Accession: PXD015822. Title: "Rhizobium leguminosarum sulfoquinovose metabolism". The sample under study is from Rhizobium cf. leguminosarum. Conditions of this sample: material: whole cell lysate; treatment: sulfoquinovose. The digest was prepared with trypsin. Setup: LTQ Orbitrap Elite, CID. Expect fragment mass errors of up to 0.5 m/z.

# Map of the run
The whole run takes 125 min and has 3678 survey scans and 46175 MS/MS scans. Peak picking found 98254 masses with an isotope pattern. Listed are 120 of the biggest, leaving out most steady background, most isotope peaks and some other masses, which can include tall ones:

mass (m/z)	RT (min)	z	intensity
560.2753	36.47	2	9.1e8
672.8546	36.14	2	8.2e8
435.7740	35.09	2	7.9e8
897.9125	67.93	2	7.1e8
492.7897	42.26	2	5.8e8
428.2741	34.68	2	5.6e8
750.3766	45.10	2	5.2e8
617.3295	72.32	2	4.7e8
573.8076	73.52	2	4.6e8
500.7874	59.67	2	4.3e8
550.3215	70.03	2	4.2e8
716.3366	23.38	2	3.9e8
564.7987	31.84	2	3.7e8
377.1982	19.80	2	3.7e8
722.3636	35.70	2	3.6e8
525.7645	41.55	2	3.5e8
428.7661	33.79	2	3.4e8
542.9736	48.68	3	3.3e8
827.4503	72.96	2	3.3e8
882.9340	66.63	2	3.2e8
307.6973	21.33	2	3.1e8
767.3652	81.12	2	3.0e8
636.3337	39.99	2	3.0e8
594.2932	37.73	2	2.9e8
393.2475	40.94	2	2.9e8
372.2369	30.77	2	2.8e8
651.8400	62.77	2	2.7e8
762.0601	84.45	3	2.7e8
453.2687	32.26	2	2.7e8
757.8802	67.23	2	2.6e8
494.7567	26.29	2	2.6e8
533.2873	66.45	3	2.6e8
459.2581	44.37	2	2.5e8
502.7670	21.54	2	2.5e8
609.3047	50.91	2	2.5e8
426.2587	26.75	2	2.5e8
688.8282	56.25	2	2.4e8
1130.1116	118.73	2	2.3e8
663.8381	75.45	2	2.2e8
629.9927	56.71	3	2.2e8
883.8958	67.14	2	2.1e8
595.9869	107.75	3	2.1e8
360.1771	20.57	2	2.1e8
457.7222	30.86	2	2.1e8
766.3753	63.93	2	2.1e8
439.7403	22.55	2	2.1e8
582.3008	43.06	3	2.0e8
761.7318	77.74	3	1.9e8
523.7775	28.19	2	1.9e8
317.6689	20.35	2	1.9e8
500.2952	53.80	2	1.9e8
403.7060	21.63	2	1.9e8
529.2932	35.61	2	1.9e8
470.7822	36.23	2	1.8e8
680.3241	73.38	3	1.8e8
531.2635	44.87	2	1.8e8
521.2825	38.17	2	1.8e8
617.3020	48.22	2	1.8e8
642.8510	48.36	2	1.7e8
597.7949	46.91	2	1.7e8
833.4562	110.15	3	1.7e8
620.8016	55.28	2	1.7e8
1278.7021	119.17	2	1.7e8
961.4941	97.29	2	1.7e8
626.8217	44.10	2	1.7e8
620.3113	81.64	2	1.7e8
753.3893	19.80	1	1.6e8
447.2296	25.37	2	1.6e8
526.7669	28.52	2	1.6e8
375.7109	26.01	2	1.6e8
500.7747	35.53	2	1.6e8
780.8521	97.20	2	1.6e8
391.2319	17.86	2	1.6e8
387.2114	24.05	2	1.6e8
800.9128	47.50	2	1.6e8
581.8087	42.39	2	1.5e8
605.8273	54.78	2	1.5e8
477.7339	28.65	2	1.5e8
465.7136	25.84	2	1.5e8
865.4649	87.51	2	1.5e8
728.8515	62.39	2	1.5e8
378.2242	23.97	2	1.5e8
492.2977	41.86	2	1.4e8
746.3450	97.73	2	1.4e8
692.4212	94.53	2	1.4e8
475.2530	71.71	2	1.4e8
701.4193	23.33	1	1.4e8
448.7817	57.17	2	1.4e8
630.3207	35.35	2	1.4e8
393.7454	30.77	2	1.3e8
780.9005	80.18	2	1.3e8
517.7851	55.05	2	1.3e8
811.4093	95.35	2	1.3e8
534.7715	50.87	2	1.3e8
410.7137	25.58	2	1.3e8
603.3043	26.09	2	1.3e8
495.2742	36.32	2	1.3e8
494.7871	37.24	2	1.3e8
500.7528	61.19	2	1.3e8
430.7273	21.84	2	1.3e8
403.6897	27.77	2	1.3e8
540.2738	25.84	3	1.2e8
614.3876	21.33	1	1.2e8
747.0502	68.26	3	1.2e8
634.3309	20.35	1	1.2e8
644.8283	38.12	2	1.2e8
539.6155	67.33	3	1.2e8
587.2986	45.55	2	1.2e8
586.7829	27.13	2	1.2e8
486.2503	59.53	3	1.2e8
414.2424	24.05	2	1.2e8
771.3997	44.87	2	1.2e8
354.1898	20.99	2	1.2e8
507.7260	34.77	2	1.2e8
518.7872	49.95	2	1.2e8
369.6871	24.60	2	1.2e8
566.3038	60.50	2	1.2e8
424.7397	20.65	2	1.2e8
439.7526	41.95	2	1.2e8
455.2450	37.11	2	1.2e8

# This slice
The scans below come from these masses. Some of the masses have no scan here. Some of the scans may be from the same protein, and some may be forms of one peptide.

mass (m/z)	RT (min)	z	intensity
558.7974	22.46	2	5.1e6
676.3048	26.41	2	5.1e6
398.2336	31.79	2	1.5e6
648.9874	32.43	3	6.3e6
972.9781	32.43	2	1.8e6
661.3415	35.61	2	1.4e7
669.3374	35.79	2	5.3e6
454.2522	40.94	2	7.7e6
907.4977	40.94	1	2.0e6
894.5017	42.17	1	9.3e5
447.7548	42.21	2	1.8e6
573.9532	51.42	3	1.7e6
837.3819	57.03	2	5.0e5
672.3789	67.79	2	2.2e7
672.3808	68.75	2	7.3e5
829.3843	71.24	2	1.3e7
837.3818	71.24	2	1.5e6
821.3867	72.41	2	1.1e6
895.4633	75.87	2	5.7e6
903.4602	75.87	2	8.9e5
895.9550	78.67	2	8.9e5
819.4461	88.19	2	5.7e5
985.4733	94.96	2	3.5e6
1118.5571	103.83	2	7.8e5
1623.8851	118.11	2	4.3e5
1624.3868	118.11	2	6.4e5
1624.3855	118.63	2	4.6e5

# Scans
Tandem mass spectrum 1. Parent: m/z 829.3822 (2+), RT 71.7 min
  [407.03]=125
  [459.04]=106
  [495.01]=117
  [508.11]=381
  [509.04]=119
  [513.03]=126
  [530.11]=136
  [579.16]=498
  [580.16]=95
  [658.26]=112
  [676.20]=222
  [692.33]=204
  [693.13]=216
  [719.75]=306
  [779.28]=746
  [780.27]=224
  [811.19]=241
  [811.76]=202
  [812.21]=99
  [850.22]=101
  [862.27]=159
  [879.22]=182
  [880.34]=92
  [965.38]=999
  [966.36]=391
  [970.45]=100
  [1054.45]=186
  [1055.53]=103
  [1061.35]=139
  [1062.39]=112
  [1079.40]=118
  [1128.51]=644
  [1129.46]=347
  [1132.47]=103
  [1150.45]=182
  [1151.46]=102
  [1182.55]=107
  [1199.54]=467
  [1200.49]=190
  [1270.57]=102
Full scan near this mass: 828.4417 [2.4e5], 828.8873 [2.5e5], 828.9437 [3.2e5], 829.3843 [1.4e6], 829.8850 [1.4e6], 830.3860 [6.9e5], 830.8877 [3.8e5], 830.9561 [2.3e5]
Annotated peaks: 407.03 [y3+ +TMR], 508.11 [y4+ +T], 579.16 [y5+ +A], 692.33 [y6+ +I], 779.28 [y7+ +S], 965.38 [y8+ +W], 1128.51 [y9+ +Y], 1199.54 [y10+ +A], 1270.57 [y11+ +A], 459.04 [b5+], 530.11 [b6+ +A], 693.13 [b7+ +Y], 879.22 [b8+ +W], 1079.40 [b10+ +SI], 1150.45 [b11+ +A], 513.03 [b6-NH3+], 676.20 [b7-NH3+], 862.27 [b8-NH3+], 1061.35 [b10-H2O+], 1132.47 [b11-H2O+], 509.04 [y4+ isotope], 580.16 [y5+ isotope], 780.27 [y7+ isotope], 880.34 [b8+ isotope], 1129.46 [y9+ isotope], 1151.46 [b11+ isotope], 1200.49 [y10+ isotope]
Putative IDs:
1. ASDNAAYWSIATTMR 0.99

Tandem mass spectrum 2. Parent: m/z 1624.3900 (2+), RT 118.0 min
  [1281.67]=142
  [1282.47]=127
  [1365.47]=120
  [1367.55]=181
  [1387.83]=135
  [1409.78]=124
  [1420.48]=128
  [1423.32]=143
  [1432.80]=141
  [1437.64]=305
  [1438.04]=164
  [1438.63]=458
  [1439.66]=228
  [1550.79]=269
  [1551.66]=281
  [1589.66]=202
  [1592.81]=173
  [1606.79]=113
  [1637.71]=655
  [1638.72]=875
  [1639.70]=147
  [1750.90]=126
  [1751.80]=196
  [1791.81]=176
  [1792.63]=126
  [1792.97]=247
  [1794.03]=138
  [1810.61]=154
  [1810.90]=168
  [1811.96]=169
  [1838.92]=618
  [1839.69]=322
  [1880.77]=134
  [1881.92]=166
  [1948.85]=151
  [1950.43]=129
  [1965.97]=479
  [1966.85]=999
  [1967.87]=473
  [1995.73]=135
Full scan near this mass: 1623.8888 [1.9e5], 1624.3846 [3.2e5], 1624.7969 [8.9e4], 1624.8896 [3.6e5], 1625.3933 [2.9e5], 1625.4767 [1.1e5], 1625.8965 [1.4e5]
Annotated peaks: 1367.55 [y12+], 1438.63 [y13+ +A], 1551.66 [y14+ +I], 1638.72 [y15+ +S], 1751.80 [y16+ +L], 1838.92 [y17+ +S], 1966.85 [y18+ +Q], 1281.67 [b12+], 1409.78 [b13+ +Q], 1880.77 [b18+], 1948.85 [y18-H2O+], 1592.81 [b15-NH3+], 1791.81 [b17-H2O+], 1282.47 [b12+ isotope], 1439.66 [y13+ isotope], 1639.70 [y15+ isotope], 1792.63 [b17-H2O+ isotope], 1881.92 [b18+ isotope], 1967.87 [y18+ isotope]
Putative IDs:
1. LSALQTQQQLAVQSLSIAN[Deamidated]SSSQTILTLFR 0.50
2. LSALQTQQQLAVQSLSIANSSSQTILTLFR via the M+1 peak 0.30
3. LSALQTQQQLAVQSLSIANSSSQ[Deamidated]TILTLFR 0.05

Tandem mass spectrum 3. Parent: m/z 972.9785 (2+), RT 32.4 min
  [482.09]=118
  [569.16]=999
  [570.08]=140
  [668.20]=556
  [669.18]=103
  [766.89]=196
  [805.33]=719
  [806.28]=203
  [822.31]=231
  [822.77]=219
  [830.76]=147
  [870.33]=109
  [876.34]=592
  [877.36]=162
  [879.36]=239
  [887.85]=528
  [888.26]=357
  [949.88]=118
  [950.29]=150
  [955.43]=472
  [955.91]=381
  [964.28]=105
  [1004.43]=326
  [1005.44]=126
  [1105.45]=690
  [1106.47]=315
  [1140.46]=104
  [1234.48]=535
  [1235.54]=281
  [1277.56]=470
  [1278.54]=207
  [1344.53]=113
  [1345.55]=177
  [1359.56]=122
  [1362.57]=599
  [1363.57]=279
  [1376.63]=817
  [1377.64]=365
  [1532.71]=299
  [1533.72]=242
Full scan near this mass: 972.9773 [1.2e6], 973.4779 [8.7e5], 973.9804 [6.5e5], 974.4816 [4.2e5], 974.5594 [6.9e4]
Annotated peaks: 482.09 [y4+], 569.16 [y5+ +S], 668.20 [y6+ +V], 805.33 [y7+ +H], 876.34 [y8+ +A], 1004.43 [y9+ +Q], 1105.45 [y10+ +T], 1234.48 [y11+ +E], 1362.57 [y12+ +Q], 1532.71 [y14+ +GL], 830.76 [y15++ +Q], 887.85 [y16++ +N], 1140.46 [b11+], 1277.56 [b12+ +H], 1376.63 [b13+ +V], 1344.53 [y12-H2O+], 1345.55 [y12-NH3+], 822.31 [b8-H2O+], 1359.56 [b13-NH3+], 766.89 [y14++ or b15-H2O++], 570.08 [y5+ isotope], 669.18 [y6+ isotope], 806.28 [y7+ isotope], 877.36 [y8+ isotope], 1005.44 [y9+ isotope], 1106.47 [y10+ isotope], 1235.54 [y11+ isotope], 1278.54 [b12+ isotope], 1363.57 [y12+ isotope], 1377.64 [b13+ isotope], 1533.72 [y14+ isotope]
Putative IDs:
1. GINQGLQETQAHVSSGYR 0.99

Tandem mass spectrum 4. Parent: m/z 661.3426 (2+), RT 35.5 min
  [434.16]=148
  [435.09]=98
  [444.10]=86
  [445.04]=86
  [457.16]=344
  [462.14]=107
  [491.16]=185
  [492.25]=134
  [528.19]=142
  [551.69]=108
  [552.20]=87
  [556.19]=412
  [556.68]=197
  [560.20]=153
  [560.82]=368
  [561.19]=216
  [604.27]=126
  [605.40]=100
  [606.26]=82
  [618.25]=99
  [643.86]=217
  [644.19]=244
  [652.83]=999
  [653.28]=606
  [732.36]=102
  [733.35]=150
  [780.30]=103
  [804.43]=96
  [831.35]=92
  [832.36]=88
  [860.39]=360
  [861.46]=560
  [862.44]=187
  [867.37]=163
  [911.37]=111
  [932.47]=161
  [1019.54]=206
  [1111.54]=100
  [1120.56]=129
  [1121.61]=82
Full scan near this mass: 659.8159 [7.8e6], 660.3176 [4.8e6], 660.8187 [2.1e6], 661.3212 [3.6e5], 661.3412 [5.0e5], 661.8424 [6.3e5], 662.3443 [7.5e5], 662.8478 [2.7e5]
Annotated peaks: 434.16 [y4+], 491.16 [y5+ +G], 604.27 [y6+ +L], 732.36 [y7+ +Q], 860.39 [y9+ +GA], 560.20 [y12++ +TSA], 462.14 [b5+], 831.35 [b9+], 444.10 [b5-H2O+], 653.28 [p-NH3++]
Putative IDs:
1. AMTSAGAQLGSISK 0.90

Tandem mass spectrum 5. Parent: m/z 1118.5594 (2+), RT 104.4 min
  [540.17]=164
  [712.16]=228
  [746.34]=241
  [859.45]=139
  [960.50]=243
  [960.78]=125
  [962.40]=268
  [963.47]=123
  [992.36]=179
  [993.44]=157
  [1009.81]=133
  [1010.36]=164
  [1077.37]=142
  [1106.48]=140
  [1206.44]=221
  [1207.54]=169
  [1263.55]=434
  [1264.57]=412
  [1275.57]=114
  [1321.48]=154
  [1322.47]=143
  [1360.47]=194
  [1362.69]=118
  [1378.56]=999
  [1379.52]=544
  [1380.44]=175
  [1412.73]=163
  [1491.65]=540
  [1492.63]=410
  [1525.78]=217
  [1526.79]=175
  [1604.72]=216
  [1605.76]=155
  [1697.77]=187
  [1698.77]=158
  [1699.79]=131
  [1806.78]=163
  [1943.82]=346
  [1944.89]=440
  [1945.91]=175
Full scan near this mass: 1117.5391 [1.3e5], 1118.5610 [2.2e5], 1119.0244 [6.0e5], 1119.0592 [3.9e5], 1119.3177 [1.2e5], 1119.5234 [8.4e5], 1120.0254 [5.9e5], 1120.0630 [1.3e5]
Annotated peaks: 992.36 [y10+], 1263.55 [y13+ +SAL], 1362.69 [y14+ +V], 746.34 [y15-H2O++], 1264.57 [y13+ isotope]
Putative IDs:
1. IELQENFVSALSDSIDSGVGR 0.60

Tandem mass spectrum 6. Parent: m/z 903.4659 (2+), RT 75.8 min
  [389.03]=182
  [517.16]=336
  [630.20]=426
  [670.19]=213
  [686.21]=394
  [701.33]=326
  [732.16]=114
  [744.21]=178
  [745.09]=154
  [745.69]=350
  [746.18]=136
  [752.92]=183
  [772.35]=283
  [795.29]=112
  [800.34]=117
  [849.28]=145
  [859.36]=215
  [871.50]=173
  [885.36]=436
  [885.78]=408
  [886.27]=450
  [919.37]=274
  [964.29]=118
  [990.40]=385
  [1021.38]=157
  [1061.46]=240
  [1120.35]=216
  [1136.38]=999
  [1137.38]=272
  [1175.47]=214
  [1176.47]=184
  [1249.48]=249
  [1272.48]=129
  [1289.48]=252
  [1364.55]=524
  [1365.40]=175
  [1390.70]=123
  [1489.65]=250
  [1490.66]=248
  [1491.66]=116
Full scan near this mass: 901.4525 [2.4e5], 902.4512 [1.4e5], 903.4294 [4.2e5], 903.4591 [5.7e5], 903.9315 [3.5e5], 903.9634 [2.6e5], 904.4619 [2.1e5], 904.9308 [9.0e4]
Annotated peaks: 389.03 [y3+ +TLR], 630.20 [y5+ +LQ], 701.33 [y6+ +A], 772.35 [y7+ +A], 919.37 [y8+ +M[Oxidation]], 990.40 [y9+ +A], 1061.46 [y10+ +A], 1175.47 [y11+ +N], 1390.70 [y13+ +TN], 752.92 [y14++ +N], 800.34 [y15-H2O++], 517.16 [y4+ or b5+], 1272.48 [b13-NH3+ or y12-NH3+], 1289.48 [b13+ or y12+]
Putative IDs:
1. TSINTNNAAM[Oxidation]AALQTLR 0.90

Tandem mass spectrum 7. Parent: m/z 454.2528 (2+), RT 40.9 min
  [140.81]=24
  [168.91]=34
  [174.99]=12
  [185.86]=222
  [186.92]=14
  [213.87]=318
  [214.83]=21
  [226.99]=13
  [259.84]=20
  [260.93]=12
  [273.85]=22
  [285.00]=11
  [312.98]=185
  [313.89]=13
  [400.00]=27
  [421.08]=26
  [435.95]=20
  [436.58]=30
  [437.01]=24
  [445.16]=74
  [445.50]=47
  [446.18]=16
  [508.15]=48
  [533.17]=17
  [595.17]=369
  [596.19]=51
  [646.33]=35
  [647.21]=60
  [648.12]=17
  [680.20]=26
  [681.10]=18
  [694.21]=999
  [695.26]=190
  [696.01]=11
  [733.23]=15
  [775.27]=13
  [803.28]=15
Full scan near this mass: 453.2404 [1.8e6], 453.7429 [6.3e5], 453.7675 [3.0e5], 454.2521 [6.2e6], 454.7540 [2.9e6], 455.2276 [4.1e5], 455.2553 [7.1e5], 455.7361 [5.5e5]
Annotated peaks: 174.99 [y1+ +R], 421.08 [y3+ +FV], 508.15 [y4+ +S], 595.17 [y5+ +S], 694.21 [y6+ +V], 213.87 [b2+ +NV], 312.98 [b3+ +V], 400.00 [b4+ +S], 733.23 [b7+ +SFV], 185.86 [a2+], 445.16 [p-H2O++], 596.19 [y5+ isotope], 695.26 [y6+ isotope]
Putative IDs:
1. NVVSSFVR 0.99

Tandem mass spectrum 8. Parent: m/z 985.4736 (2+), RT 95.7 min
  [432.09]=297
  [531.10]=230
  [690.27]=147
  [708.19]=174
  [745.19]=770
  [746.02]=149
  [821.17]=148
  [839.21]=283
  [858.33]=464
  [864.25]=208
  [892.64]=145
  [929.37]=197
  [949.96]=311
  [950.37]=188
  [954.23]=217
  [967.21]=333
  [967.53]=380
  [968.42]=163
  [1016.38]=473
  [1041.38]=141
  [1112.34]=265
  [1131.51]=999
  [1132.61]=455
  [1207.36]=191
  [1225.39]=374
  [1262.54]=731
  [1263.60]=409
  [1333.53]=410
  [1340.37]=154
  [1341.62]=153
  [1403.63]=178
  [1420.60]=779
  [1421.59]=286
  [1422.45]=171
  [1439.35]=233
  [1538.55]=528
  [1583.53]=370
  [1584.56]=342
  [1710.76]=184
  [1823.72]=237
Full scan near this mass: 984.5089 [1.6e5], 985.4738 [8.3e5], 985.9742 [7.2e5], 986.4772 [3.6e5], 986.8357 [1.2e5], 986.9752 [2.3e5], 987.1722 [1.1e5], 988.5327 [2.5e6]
Annotated peaks: 432.09 [y4+], 531.10 [y5+ +V], 745.19 [y7+ +DV], 858.33 [y8+ +I], 929.37 [y9+ +A], 1016.38 [y10+ +S], 1131.51 [y11+ +D], 1262.54 [y12+ +M], 1333.53 [y13+ +A], 1420.60 [y14+ +S], 1583.53 [y15+ +Y], 708.19 [b7+], 839.21 [b8+ +M], 954.23 [b9+ +D], 1041.38 [b10+ +S], 1112.34 [b11+ +A], 1225.39 [b12+ +I], 1340.37 [b13+ +D], 1439.35 [b14+ +V], 1538.55 [b15+ +V], 1710.76 [b17+ +GD], 1823.72 [b18+ +I], 690.27 [b7-H2O+], 821.17 [b8-H2O+], 1207.36 [b12-H2O+], 746.02 [y7+ isotope], 1132.61 [y11+ isotope], 1263.60 [y12+ isotope], 1421.59 [y14+ isotope], 1584.56 [y15+ isotope]
Putative IDs:
1. VDTAYSAMDSAIDVVGDIK 0.99

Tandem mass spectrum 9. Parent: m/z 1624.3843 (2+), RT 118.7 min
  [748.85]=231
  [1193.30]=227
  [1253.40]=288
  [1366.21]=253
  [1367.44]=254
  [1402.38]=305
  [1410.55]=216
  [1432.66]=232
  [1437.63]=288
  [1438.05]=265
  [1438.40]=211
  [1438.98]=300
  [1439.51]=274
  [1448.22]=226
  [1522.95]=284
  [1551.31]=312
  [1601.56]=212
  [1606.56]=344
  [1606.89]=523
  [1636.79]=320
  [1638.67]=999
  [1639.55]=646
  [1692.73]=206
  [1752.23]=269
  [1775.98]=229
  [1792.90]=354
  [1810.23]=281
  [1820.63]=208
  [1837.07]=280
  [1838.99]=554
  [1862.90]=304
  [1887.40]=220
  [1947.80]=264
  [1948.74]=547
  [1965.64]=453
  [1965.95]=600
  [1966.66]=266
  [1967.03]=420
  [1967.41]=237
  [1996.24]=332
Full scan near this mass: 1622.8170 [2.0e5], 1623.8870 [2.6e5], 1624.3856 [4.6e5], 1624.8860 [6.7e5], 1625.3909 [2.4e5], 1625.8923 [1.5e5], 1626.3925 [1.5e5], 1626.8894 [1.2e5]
Annotated peaks: 1438.98 [y13+], 1638.67 [y15+ +SI], 1752.23 [y16+ +L], 1838.99 [y17+ +S], 1967.41 [y18+ +Q], 1432.66 [y26++], 1810.23 [b17+], 1996.24 [b19+ +AN[Deamidated]], 1639.55 [y15+ isotope]
Putative IDs:
1. LSALQTQQQLAVQSLSIAN[Deamidated]SSSQTILTLFR 0.70
2. LSALQTQQQLAVQSLSIANSSSQ[Deamidated]TILTLFR 0.10

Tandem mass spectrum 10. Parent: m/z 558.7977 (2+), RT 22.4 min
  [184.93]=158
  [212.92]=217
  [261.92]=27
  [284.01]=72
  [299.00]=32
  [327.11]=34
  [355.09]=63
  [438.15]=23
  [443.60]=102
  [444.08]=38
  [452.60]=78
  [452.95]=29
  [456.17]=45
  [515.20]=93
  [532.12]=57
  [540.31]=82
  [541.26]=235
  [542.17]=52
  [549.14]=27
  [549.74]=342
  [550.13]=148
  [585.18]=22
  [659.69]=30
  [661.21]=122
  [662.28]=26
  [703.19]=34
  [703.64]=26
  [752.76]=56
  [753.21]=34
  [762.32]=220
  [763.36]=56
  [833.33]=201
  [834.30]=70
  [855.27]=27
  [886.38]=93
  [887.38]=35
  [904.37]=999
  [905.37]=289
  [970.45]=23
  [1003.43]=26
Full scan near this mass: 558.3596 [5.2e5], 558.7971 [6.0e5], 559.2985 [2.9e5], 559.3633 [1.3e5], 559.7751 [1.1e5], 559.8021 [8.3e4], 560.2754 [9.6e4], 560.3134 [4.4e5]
Annotated peaks: 261.92 [y2+ +DK], 532.12 [y5+ +NGV], 661.21 [y6+ +E], 762.32 [y7+ +T], 833.33 [y8+ +A], 904.37 [y9+ +A], 452.60 [y9++], 1003.43 [y10+ +V], 212.92 [b2+ +LV], 284.01 [b3+ +A], 355.09 [b4+ +A], 456.17 [b5+ +T], 585.18 [b6+ +E], 855.27 [b9+ +NGV], 970.45 [b10+ +D], 515.20 [y5-NH3+], 886.38 [y9-H2O+], 443.60 [y9-H2O++], 438.15 [b5-H2O+], 184.93 [a2+], 327.11 [a4+], 549.74 [p-H2O++], 662.28 [y6+ isotope], 763.36 [y7+ isotope], 834.30 [y8+ isotope], 905.37 [y9+ isotope]
Putative IDs:
1. LVAATENGVDK 0.80
2. IVAATENGVDK 0.20

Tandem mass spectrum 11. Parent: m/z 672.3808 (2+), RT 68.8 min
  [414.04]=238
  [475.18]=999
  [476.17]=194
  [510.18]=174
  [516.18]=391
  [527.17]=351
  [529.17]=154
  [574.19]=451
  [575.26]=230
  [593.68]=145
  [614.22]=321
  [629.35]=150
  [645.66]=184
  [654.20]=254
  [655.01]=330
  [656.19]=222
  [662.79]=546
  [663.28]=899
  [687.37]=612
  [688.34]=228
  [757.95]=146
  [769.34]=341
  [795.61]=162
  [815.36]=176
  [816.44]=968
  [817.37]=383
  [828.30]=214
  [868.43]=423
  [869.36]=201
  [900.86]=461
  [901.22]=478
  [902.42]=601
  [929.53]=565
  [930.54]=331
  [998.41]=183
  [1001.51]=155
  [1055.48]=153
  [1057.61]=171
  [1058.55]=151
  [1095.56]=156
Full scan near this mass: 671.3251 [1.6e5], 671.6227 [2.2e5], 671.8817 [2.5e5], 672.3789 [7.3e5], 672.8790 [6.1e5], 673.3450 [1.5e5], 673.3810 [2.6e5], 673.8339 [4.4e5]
Annotated peaks: 516.18 [y6+], 629.35 [y7+ +L], 815.36 [y9+ +DA], 902.42 [y10+ +S], 1001.51 [y11+ +V], 529.17 [b6+], 828.30 [b9+ +DAL], 998.41 [b11+ +GL], 1055.48 [b12+ +G], 414.04 [a5+], 663.28 [p-H2O++]
Putative IDs:
1. ALSAVSDALGLGAAK 0.90
2. VGEQLELVNLTK via the M+1 peak 0.05

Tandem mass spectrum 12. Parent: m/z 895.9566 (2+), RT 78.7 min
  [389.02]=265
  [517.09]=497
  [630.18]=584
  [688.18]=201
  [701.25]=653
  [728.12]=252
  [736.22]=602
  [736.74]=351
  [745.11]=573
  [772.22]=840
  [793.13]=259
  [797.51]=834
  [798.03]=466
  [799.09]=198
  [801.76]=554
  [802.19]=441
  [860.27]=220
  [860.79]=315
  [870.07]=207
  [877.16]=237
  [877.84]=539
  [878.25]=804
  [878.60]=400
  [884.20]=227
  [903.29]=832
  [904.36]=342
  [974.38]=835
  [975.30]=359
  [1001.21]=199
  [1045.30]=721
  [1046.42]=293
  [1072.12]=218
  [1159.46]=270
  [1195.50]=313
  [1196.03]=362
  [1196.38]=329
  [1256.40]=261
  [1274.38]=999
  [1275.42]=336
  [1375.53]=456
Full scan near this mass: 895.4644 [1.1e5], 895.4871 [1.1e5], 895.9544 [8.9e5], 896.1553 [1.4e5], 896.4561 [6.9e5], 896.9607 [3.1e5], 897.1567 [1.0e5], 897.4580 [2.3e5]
Annotated peaks: 389.02 [y3+ +TLR], 517.09 [y4+ +Q], 630.18 [y5+ +L], 701.25 [y6+ +A], 772.22 [y7+ +A], 903.29 [y8+ +M], 974.38 [y9+ +A], 1045.30 [y10+ +A], 1159.46 [y11+ +N], 688.18 [y13++ +TN], 745.11 [y14++ +N[Deamidated]], 801.76 [y15++ +I], 1274.38 [b13+], 728.12 [b7-H2O+], 870.07 [b9-H2O+], 1001.21 [b10-H2O+], 1256.40 [b13-H2O+], 860.27 [a9+], 904.36 [y8+ isotope], 975.30 [y9+ isotope], 1046.42 [y10+ isotope], 1275.42 [b13+ isotope]
Putative IDs:
1. TSIN[Deamidated]TNNAAMAALQTLR 0.45
2. TSINTN[Deamidated]NAAMAALQTLR 0.40
3. TSINTNN[Deamidated]AAMAALQTLR 0.10

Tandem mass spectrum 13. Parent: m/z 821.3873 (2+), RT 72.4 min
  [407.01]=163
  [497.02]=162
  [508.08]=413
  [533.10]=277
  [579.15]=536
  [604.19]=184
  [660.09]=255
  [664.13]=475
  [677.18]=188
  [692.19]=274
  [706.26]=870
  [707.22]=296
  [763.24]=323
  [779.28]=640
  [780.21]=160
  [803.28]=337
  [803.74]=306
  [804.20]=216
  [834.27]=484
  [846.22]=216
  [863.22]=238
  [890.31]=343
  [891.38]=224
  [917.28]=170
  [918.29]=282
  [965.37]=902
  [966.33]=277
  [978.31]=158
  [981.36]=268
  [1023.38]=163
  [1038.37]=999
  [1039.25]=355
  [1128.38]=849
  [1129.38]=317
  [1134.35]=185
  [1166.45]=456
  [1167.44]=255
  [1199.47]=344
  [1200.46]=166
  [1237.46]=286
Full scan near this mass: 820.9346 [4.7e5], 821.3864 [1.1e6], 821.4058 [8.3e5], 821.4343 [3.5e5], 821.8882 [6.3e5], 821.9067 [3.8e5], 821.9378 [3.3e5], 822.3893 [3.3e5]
Annotated peaks: 407.01 [y3+ +TMR], 508.08 [y4+ +T], 579.15 [y5+ +A], 692.19 [y6+ +I], 779.28 [y7+ +S], 965.37 [y8+ +W], 1128.38 [y9+ +Y], 1199.47 [y10+ +A], 677.18 [b7+], 863.22 [b8+ +W], 1134.35 [b11+ +SIA], 497.02 [b6-NH3+], 660.09 [b7-NH3+], 846.22 [b8-NH3+], 780.21 [y7+ isotope], 966.33 [y8+ isotope], 1129.38 [y9+ isotope], 1200.46 [y10+ isotope]
Putative IDs:
1. AADNAAYWSIATTMR 0.99

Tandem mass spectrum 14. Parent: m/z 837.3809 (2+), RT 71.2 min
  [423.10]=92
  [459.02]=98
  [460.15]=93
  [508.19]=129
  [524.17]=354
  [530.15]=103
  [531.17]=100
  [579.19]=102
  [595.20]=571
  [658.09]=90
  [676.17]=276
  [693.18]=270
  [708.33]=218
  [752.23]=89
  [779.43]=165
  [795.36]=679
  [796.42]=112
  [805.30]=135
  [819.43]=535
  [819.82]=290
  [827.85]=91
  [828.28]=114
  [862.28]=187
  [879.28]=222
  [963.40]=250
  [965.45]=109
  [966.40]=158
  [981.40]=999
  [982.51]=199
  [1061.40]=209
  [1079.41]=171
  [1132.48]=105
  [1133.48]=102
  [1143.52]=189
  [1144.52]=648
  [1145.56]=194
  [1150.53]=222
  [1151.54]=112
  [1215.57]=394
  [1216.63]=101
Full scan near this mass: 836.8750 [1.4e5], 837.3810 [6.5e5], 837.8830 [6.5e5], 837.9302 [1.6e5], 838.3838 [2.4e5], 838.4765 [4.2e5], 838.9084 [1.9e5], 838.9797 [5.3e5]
Compared with scan 1, the neutral mass is about 16.00 Da heavier. Recurring here: scan 1's b5+, b6+, b7+, b8+, b10+ and b11+. Moved by the same mass: scan 1's y3+ to 423.10, y4+ to 524.17, y5+ to 595.20, y6+ to 708.33, y7+ to 795.36.
Annotated peaks: 423.10 [y3+ +TM[Oxidation]R], 524.17 [y4+ +T], 595.20 [y5+ +A], 708.33 [y6+ +I], 795.36 [y7+ +S], 981.40 [y8+ +W], 1144.52 [y9+ +Y], 1215.57 [y10+ +A], 459.02 [b5+], 530.15 [b6+ +A], 693.18 [b7+ +Y], 879.28 [b8+ +W], 966.40 [b9+ +S], 1079.41 [b10+ +I], 1150.53 [b11+ +A], 963.40 [y8-H2O+], 676.17 [b7-NH3+], 862.28 [b8-NH3+], 1061.40 [b10-H2O+], 1132.48 [b11-H2O+], 828.28 [p-H2O++], 796.42 [y7+ isotope], 982.51 [y8+ isotope], 1145.56 [y9+ isotope], 1151.54 [b11+ isotope], 1216.63 [y10+ isotope]
Putative IDs:
1. ASDNAAYWSIATTM[Oxidation]R 0.99

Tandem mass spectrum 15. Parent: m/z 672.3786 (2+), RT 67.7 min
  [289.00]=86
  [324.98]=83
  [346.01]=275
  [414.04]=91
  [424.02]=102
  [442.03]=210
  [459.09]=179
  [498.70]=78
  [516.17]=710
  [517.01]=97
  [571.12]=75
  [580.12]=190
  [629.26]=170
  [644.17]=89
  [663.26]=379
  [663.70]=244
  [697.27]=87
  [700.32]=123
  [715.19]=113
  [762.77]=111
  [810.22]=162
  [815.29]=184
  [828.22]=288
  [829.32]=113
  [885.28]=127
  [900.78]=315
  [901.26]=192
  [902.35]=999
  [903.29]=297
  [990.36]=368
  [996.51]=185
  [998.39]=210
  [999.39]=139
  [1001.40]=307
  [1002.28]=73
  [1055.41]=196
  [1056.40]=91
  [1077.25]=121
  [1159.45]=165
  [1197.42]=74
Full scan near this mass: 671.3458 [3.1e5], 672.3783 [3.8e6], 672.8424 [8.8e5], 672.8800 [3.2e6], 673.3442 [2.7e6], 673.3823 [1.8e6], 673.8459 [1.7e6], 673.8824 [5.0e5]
Same precursor as scan 11. The peaks in common include scan 11's b9+, b11+, b12+, y6+, y7+, y9+, y10+ and y11+.
Annotated peaks: 289.00 [y3+ +AAK], 346.01 [y4+ +G], 459.09 [y5+ +L], 516.17 [y6+ +G], 629.26 [y7+ +L], 700.32 [y8+ +A], 815.29 [y9+ +D], 902.35 [y10+ +S], 1001.40 [y11+ +V], 1159.45 [y13+ +SA], 580.12 [y13++], 442.03 [b5+], 644.17 [b7+ +SD], 715.19 [b8+ +A], 828.22 [b9+ +L], 885.28 [b10+ +G], 998.39 [b11+ +L], 1055.41 [b12+ +G], 1197.42 [b14+ +AA], 571.12 [y13-H2O++], 324.98 [b4-H2O+], 424.02 [b5-H2O+], 697.27 [b8-H2O+], 810.22 [b9-H2O+], 414.04 [a5+], 663.26 [p-H2O++], 517.01 [y6+ isotope], 829.32 [b9+ isotope], 903.29 [y10+ isotope], 999.39 [b11+ isotope], 1002.28 [y11+ isotope], 1056.40 [b12+ isotope]
Putative IDs:
1. ALSAVSDALGLGAAK 0.98

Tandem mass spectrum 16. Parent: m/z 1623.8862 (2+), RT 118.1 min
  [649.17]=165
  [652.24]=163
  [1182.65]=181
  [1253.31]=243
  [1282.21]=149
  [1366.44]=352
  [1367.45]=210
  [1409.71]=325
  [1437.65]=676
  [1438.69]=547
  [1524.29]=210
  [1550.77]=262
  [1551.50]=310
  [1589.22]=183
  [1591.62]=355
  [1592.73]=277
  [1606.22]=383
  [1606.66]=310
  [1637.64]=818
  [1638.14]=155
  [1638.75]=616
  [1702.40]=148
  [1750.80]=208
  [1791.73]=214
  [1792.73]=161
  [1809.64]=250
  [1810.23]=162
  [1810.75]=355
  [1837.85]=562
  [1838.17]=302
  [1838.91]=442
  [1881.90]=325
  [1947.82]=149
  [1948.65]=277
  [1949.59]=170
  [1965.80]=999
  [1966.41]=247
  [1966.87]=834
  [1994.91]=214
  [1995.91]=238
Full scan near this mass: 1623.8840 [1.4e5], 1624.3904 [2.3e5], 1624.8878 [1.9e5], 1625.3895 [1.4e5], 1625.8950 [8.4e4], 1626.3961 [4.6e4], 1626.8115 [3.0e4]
Annotated peaks: 649.17 [y5+], 1366.44 [y12+], 1437.65 [y13+ +A], 1550.77 [y14+ +I], 1637.64 [y15+ +S], 1750.80 [y16+ +L], 1837.85 [y17+ +S], 1965.80 [y18+ +Q], 1253.31 [y23++], 1524.29 [y28++], 1182.65 [b11+], 1409.71 [b13+ +VQ], 1809.64 [b17+], 1994.91 [b19+ +AN], 1947.82 [y18-H2O+], 1791.73 [b17-H2O+], 1367.45 [y12+ isotope], 1438.69 [y13+ isotope], 1792.73 [b17-H2O+ isotope], 1995.91 [b19+ isotope]
Putative IDs:
1. LSALQTQQQLAVQSLSIANSSSQTILTLFR 0.90

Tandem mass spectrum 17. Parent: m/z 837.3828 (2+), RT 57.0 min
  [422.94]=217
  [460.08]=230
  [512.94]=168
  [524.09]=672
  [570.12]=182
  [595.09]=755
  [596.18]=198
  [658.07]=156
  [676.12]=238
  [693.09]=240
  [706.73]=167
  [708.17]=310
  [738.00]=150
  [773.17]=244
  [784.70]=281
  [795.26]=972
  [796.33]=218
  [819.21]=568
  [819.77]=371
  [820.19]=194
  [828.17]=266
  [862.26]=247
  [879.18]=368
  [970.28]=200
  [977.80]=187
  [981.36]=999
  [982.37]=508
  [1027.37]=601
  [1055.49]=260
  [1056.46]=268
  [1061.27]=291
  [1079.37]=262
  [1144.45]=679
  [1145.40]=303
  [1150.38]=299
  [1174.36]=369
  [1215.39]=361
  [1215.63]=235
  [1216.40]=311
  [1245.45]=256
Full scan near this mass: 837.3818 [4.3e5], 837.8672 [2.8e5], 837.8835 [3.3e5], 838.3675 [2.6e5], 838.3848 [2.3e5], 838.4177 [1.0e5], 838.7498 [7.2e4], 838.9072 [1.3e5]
Same precursor as scan 14, but 14 min earlier. Shared peaks include that scan's y3+, y4+, y5+, y6+, y7+, y8+, y9+ and y10+.
Annotated peaks: 422.94 [y3+ +TM[Oxidation]R], 524.09 [y4+ +T], 595.09 [y5+ +A], 708.17 [y6+ +I], 795.26 [y7+ +S], 981.36 [y8+ +W], 1144.45 [y9+ +Y], 1215.39 [y10+ +A], 693.09 [b7+], 879.18 [b8+ +W], 1079.37 [b10+ +SI], 1150.38 [b11+ +A], 512.94 [b6-NH3+], 676.12 [b7-NH3+], 862.26 [b8-NH3+], 1061.27 [b10-H2O+], 828.17 [p-H2O++], 596.18 [y5+ isotope], 796.33 [y7+ isotope], 982.37 [y8+ isotope], 1145.40 [y9+ isotope]
Putative IDs:
1. ASDNAAYWSIATTM[Oxidation]R 0.99

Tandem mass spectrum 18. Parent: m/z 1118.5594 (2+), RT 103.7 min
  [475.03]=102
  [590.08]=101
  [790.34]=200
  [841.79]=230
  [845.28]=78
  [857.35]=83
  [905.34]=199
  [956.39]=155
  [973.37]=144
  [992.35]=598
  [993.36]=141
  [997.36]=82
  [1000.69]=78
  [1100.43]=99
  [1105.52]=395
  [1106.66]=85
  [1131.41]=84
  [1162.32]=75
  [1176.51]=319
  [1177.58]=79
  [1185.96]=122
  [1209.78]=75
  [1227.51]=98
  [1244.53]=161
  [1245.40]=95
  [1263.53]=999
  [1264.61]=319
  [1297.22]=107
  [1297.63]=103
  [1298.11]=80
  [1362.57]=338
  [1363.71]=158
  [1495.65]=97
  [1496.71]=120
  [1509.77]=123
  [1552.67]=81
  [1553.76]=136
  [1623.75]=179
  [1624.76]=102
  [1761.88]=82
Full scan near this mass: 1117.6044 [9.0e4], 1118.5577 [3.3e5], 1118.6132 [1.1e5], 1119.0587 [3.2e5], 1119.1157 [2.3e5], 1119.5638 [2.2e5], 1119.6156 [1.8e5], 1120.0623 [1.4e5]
Annotated peaks: 475.03 [y5+], 590.08 [y6+ +D], 790.34 [y8+ +SI], 905.34 [y9+ +D], 992.35 [y10+ +S], 1105.52 [y11+ +L], 1176.51 [y12+ +A], 1263.53 [y13+ +S], 1362.57 [y14+ +V], 1509.77 [y15+ +F], 1623.75 [y16+ +N], 997.36 [y19++ +LQE], 973.37 [b8+], 1131.41 [b10+ +SA], 1244.53 [b11+ +L], 1761.88 [b16+], 857.35 [b7-NH3+], 956.39 [b8-NH3+], 1227.51 [b11-NH3+], 993.36 [y10+ isotope], 1106.66 [y11+ isotope], 1177.58 [y12+ isotope], 1245.40 [b11+ isotope], 1264.61 [y13+ isotope], 1363.71 [y14+ isotope], 1624.76 [y16+ isotope]
Putative IDs:
1. IELQENFVSALSDSIDSGVGR 0.99

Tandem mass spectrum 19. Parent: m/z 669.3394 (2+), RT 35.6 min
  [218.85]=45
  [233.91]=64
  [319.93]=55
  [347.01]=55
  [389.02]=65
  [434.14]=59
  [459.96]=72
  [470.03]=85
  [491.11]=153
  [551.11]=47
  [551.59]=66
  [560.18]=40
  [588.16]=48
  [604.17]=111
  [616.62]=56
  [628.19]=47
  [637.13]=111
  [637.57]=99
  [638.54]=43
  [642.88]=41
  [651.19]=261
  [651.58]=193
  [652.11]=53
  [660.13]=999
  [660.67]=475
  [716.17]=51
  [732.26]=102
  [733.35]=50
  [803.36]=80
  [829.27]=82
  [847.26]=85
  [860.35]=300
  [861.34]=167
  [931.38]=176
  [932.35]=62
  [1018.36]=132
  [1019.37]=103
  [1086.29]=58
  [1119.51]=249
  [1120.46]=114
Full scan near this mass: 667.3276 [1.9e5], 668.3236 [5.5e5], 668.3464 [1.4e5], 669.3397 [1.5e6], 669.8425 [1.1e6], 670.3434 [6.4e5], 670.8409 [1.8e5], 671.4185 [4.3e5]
Annotated peaks: 233.91 [y2+ +SK], 347.01 [y3+ +I], 434.14 [y4+ +S], 491.11 [y5+ +G], 604.17 [y6+ +L], 732.26 [y7+ +Q], 803.36 [y8+ +A], 860.35 [y9+ +G], 931.38 [y10+ +A], 1018.36 [y11+ +S], 1119.51 [y12+ +T], 560.18 [y12++], 218.85 [b2+ +SM], 319.93 [b3+ +T], 847.26 [b9+], 551.11 [y12-H2O++], 389.02 [b4-H2O+], 459.96 [b5-H2O+], 588.16 [b7-H2O+], 716.17 [b8-H2O+], 829.27 [b9-H2O+], 1086.29 [b12-H2O+], 660.13 [p-H2O++], 733.35 [y7+ isotope], 861.34 [y9+ isotope], 932.35 [y10+ isotope], 1019.37 [y11+ isotope], 1120.46 [y12+ isotope]
Putative IDs:
1. SMTSAGAQLGSISK 0.90

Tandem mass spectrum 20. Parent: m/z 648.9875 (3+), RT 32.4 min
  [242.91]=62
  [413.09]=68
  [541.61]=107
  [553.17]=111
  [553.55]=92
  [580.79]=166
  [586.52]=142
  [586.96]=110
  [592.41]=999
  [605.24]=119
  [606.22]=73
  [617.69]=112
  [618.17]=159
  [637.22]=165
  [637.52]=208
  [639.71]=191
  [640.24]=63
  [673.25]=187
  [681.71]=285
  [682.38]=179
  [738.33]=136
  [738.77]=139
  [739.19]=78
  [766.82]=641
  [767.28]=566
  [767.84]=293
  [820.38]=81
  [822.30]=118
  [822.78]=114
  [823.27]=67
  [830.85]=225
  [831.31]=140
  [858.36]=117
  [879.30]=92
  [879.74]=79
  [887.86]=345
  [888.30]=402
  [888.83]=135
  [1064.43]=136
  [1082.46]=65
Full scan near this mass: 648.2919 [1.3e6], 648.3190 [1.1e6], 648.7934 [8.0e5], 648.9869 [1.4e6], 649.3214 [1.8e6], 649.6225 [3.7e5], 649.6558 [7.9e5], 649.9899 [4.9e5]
Annotated peaks: 553.17 [y10++], 618.17 [y11++ +E], 681.71 [y12++ +Q], 738.77 [y13++ +L], 766.82 [y14++ +G], 830.85 [y15++ +Q], 888.30 [y16++ +N], 592.41 [y16+++], 413.09 [b4+], 639.71 [b12++], 858.36 [y8-H2O+], 879.74 [y16-NH3++]
Putative IDs:
1. GINQGLQETQAHVSSGYR 0.90

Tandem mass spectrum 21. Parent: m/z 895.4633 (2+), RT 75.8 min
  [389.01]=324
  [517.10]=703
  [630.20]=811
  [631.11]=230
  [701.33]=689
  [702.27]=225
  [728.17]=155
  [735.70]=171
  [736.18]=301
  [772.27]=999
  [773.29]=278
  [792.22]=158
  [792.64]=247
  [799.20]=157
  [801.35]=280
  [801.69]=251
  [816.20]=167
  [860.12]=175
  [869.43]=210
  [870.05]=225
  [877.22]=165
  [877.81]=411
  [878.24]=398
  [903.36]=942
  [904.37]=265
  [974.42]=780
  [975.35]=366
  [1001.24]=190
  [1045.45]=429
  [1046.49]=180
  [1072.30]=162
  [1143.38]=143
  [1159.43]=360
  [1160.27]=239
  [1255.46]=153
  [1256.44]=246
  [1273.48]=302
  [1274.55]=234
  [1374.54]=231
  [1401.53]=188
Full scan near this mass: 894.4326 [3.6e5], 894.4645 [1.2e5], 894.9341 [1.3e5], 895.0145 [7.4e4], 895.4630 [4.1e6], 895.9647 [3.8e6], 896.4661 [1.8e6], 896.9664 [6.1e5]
Compared with scan 6, this peptide measures about 16.01 Da lighter. The peaks in common include that scan's y3+, y5+, y6+ and y7+. Moved by the same mass: that scan's y8+ to 903.36, y9+ to 974.42, y10+ to 1045.45, y11+ to 1159.43, y13+ to 1374.54.
Annotated peaks: 389.01 [y3+ +TLR], 630.20 [y5+ +LQ], 701.33 [y6+ +A], 772.27 [y7+ +A], 903.36 [y8+ +M], 974.42 [y9+ +A], 1045.45 [y10+ +A], 1159.43 [y11+ +N], 1273.48 [y12+ +N], 1374.54 [y13+ +T], 801.35 [y15++ +IN], 631.11 [b6+], 816.20 [b8+ +NA], 1401.53 [b14+], 735.70 [y14-H2O++], 792.22 [y15-H2O++], 728.17 [b7-NH3+], 799.20 [b8-NH3+], 1001.24 [b10-NH3+], 1072.30 [b11-NH3+], 1143.38 [b12-NH3+], 517.10 [y4+ or b5+], 1255.46 [b13-H2O+ or y12-H2O+], 1256.44 [b13-NH3+ or y12-NH3+], 702.27 [y6+ isotope], 773.29 [y7+ isotope], 904.37 [y8+ isotope], 975.35 [y9+ isotope], 1046.49 [y10+ isotope], 1274.55 [y12+ isotope]
Putative IDs:
1. TSINTNNAAMAALQTLR 0.99

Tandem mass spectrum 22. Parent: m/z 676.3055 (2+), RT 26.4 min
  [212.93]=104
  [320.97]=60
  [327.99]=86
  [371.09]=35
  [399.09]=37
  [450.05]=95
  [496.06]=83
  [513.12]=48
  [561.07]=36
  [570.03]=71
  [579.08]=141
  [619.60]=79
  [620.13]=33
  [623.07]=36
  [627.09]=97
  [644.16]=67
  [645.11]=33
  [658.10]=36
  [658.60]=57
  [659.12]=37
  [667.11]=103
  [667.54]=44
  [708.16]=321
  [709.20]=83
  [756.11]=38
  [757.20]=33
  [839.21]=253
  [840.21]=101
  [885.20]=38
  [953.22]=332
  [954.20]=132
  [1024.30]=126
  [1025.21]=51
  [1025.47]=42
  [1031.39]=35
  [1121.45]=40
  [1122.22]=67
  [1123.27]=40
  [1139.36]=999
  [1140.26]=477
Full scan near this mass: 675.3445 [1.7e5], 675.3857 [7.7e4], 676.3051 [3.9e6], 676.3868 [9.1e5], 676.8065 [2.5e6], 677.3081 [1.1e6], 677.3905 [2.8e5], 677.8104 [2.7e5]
Annotated peaks: 320.97 [y3+ +SSK], 450.05 [y4+ +E], 579.08 [y5+ +E], 708.16 [y6+ +E], 839.21 [y7+ +M], 953.22 [y8+ +N], 1024.30 [y9+ +A], 1139.36 [y10+ +D], 570.03 [y10++], 619.60 [y11++ +V], 212.93 [b2+ +LV], 327.99 [b3+ +D], 399.09 [b4+ +A], 513.12 [b5+ +N], 644.16 [b6+ +M], 1031.39 [b9+ +EEE], 1121.45 [y10-H2O+], 1122.22 [y10-NH3+], 496.06 [b5-NH3+], 627.09 [b6-NH3+], 756.11 [b7-NH3+], 885.20 [b8-NH3+], 371.09 [a4+], 667.11 [p-H2O++], 645.11 [b6+ isotope], 709.20 [y6+ isotope], 840.21 [y7+ isotope], 954.20 [y8+ isotope], 1025.21 [y9+ isotope], 1123.27 [y10-NH3+ isotope], 1140.26 [y10+ isotope]
Putative IDs:
1. LVDANMEEESSK 0.99

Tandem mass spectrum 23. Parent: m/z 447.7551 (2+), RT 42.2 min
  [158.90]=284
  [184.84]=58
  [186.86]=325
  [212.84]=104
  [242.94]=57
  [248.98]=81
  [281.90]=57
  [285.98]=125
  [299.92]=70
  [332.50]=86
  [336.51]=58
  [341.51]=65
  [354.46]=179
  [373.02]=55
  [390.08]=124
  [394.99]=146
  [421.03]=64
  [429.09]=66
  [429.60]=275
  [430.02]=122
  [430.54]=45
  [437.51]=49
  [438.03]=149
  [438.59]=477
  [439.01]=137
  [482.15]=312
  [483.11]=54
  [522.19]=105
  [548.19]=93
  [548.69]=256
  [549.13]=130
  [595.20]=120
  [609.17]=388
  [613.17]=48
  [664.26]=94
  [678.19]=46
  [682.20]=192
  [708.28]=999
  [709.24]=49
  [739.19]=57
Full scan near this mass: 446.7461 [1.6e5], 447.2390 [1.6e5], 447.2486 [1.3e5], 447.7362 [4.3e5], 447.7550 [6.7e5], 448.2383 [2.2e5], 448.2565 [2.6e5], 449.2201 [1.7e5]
Annotated peaks: 421.03 [y3+ +FVR], 522.19 [y4+ +T], 609.17 [y5+ +S], 708.28 [y6+ +V], 186.86 [b2+ +SV], 285.98 [b3+ +V], 373.02 [b4+ +S], 158.90 [a2+], 438.59 [p-H2O++], 709.24 [y6+ isotope]
Putative IDs:
1. SVVSTFVR 0.98

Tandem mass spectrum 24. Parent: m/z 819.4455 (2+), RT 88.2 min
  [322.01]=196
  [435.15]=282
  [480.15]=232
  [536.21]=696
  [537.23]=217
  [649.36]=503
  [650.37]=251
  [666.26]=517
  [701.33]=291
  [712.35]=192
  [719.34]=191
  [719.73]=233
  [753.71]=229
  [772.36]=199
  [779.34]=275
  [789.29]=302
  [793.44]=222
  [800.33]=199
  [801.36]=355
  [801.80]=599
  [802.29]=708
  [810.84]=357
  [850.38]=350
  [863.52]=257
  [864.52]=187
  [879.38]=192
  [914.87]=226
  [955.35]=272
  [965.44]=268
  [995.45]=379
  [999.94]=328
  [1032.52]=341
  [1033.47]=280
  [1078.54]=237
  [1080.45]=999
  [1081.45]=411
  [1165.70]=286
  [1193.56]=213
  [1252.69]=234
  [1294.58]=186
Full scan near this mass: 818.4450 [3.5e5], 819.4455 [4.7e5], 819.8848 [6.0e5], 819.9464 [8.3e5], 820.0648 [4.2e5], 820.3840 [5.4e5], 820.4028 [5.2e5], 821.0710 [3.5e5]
Annotated peaks: 322.01 [y2+ +FR], 435.15 [y3+ +L], 536.21 [y4+ +T], 649.36 [y5+ +L], 863.52 [y7+ +TI], 1078.54 [y9+ +SQ], 1165.70 [y10+ +S], 1252.69 [y11+ +S], 719.34 [y13++ +AN], 810.84 [p-H2O++], 537.23 [y4+ isotope], 650.37 [y5+ isotope]
Putative IDs:
1. SIANSSSQTILTLFR 0.99

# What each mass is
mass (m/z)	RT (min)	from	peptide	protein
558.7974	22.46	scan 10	LVAATENGVDK (I or L uncertain)	Flagellin (A0A179BG84)
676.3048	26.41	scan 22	LVDANMEEESSK	Flagellin (A0A179BG84)
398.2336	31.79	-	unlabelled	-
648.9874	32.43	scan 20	GINQGLQETQAHVSSGYR	Flagellin (A0A179BG84)
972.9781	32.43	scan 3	GINQGLQETQAHVSSGYR	Flagellin (A0A179BG84)
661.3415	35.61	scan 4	AMTSAGAQLGSISK	Flagellin (A0A179BG84)
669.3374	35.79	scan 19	SMTSAGAQLGSISK	-
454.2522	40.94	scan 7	NVVSSFVR	Flagellin (A0A179BG84)
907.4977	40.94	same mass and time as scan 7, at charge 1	NVVSSFVR	Flagellin (A0A179BG84)
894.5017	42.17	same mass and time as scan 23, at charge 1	SVVSTFVR	a variant or close relative of Flagellin (A0A179BG84)
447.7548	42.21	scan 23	SVVSTFVR	a variant or close relative of Flagellin (A0A179BG84)
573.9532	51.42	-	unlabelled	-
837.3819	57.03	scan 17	ASDNAAYWSIATTM[Oxidation]R	Flagellin (A0A179BG84)
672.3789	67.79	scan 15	ALSAVSDALGLGAAK	Flagellin (A0A179BG84)
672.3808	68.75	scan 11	ALSAVSDALGLGAAK	Flagellin (A0A179BG84)
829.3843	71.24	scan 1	ASDNAAYWSIATTMR	Flagellin (A0A179BG84)
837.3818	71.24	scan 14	ASDNAAYWSIATTM[Oxidation]R	Flagellin (A0A179BG84)
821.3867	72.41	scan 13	AADNAAYWSIATTMR	a variant or close relative of Flagellin (A0A179BG84)
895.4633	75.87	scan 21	TSINTNNAAMAALQTLR	Flagellin (A0A179BG84)
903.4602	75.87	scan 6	TSINTNNAAM[Oxidation]AALQTLR	Flagellin (A0A179BG84)
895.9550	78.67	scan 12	TSIN[Deamidated]TNNAAMAALQTLR (site uncertain)	Flagellin (A0A179BG84)
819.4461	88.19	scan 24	SIANSSSQTILTLFR	Flagellin (A0A179BG84)
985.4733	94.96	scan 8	VDTAYSAMDSAIDVVGDIK	Flagellin (A0A179BG84)
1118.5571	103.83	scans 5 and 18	IELQENFVSALSDSIDSGVGR	Flagellin (A0A179BG84)
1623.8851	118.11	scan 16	LSALQTQQQLAVQSLSIANSSSQTILTLFR	Flagellin (A0A179BG84)
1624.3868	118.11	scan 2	LSALQTQQQLAVQSLSIAN[Deamidated]SSSQTILTLFR (uncertain)	Flagellin (A0A179BG84)
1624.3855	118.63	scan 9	LSALQTQQQLAVQSLSIAN[Deamidated]SSSQTILTLFR (uncertain)	Flagellin (A0A179BG84), if the peptide is right

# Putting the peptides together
- Scans 1, 2, 3, 4, 6, 7, 8, 10, 11, 12, 13, 14, 15, 16, 17, 18, 20, 21, 22, 23 and 24: 14 peptides of Flagellin (A4U53_31370, A0A179BG84, Rhizobium leguminosarum) or of its close relatives. Scans 5 and 9 may belong here too.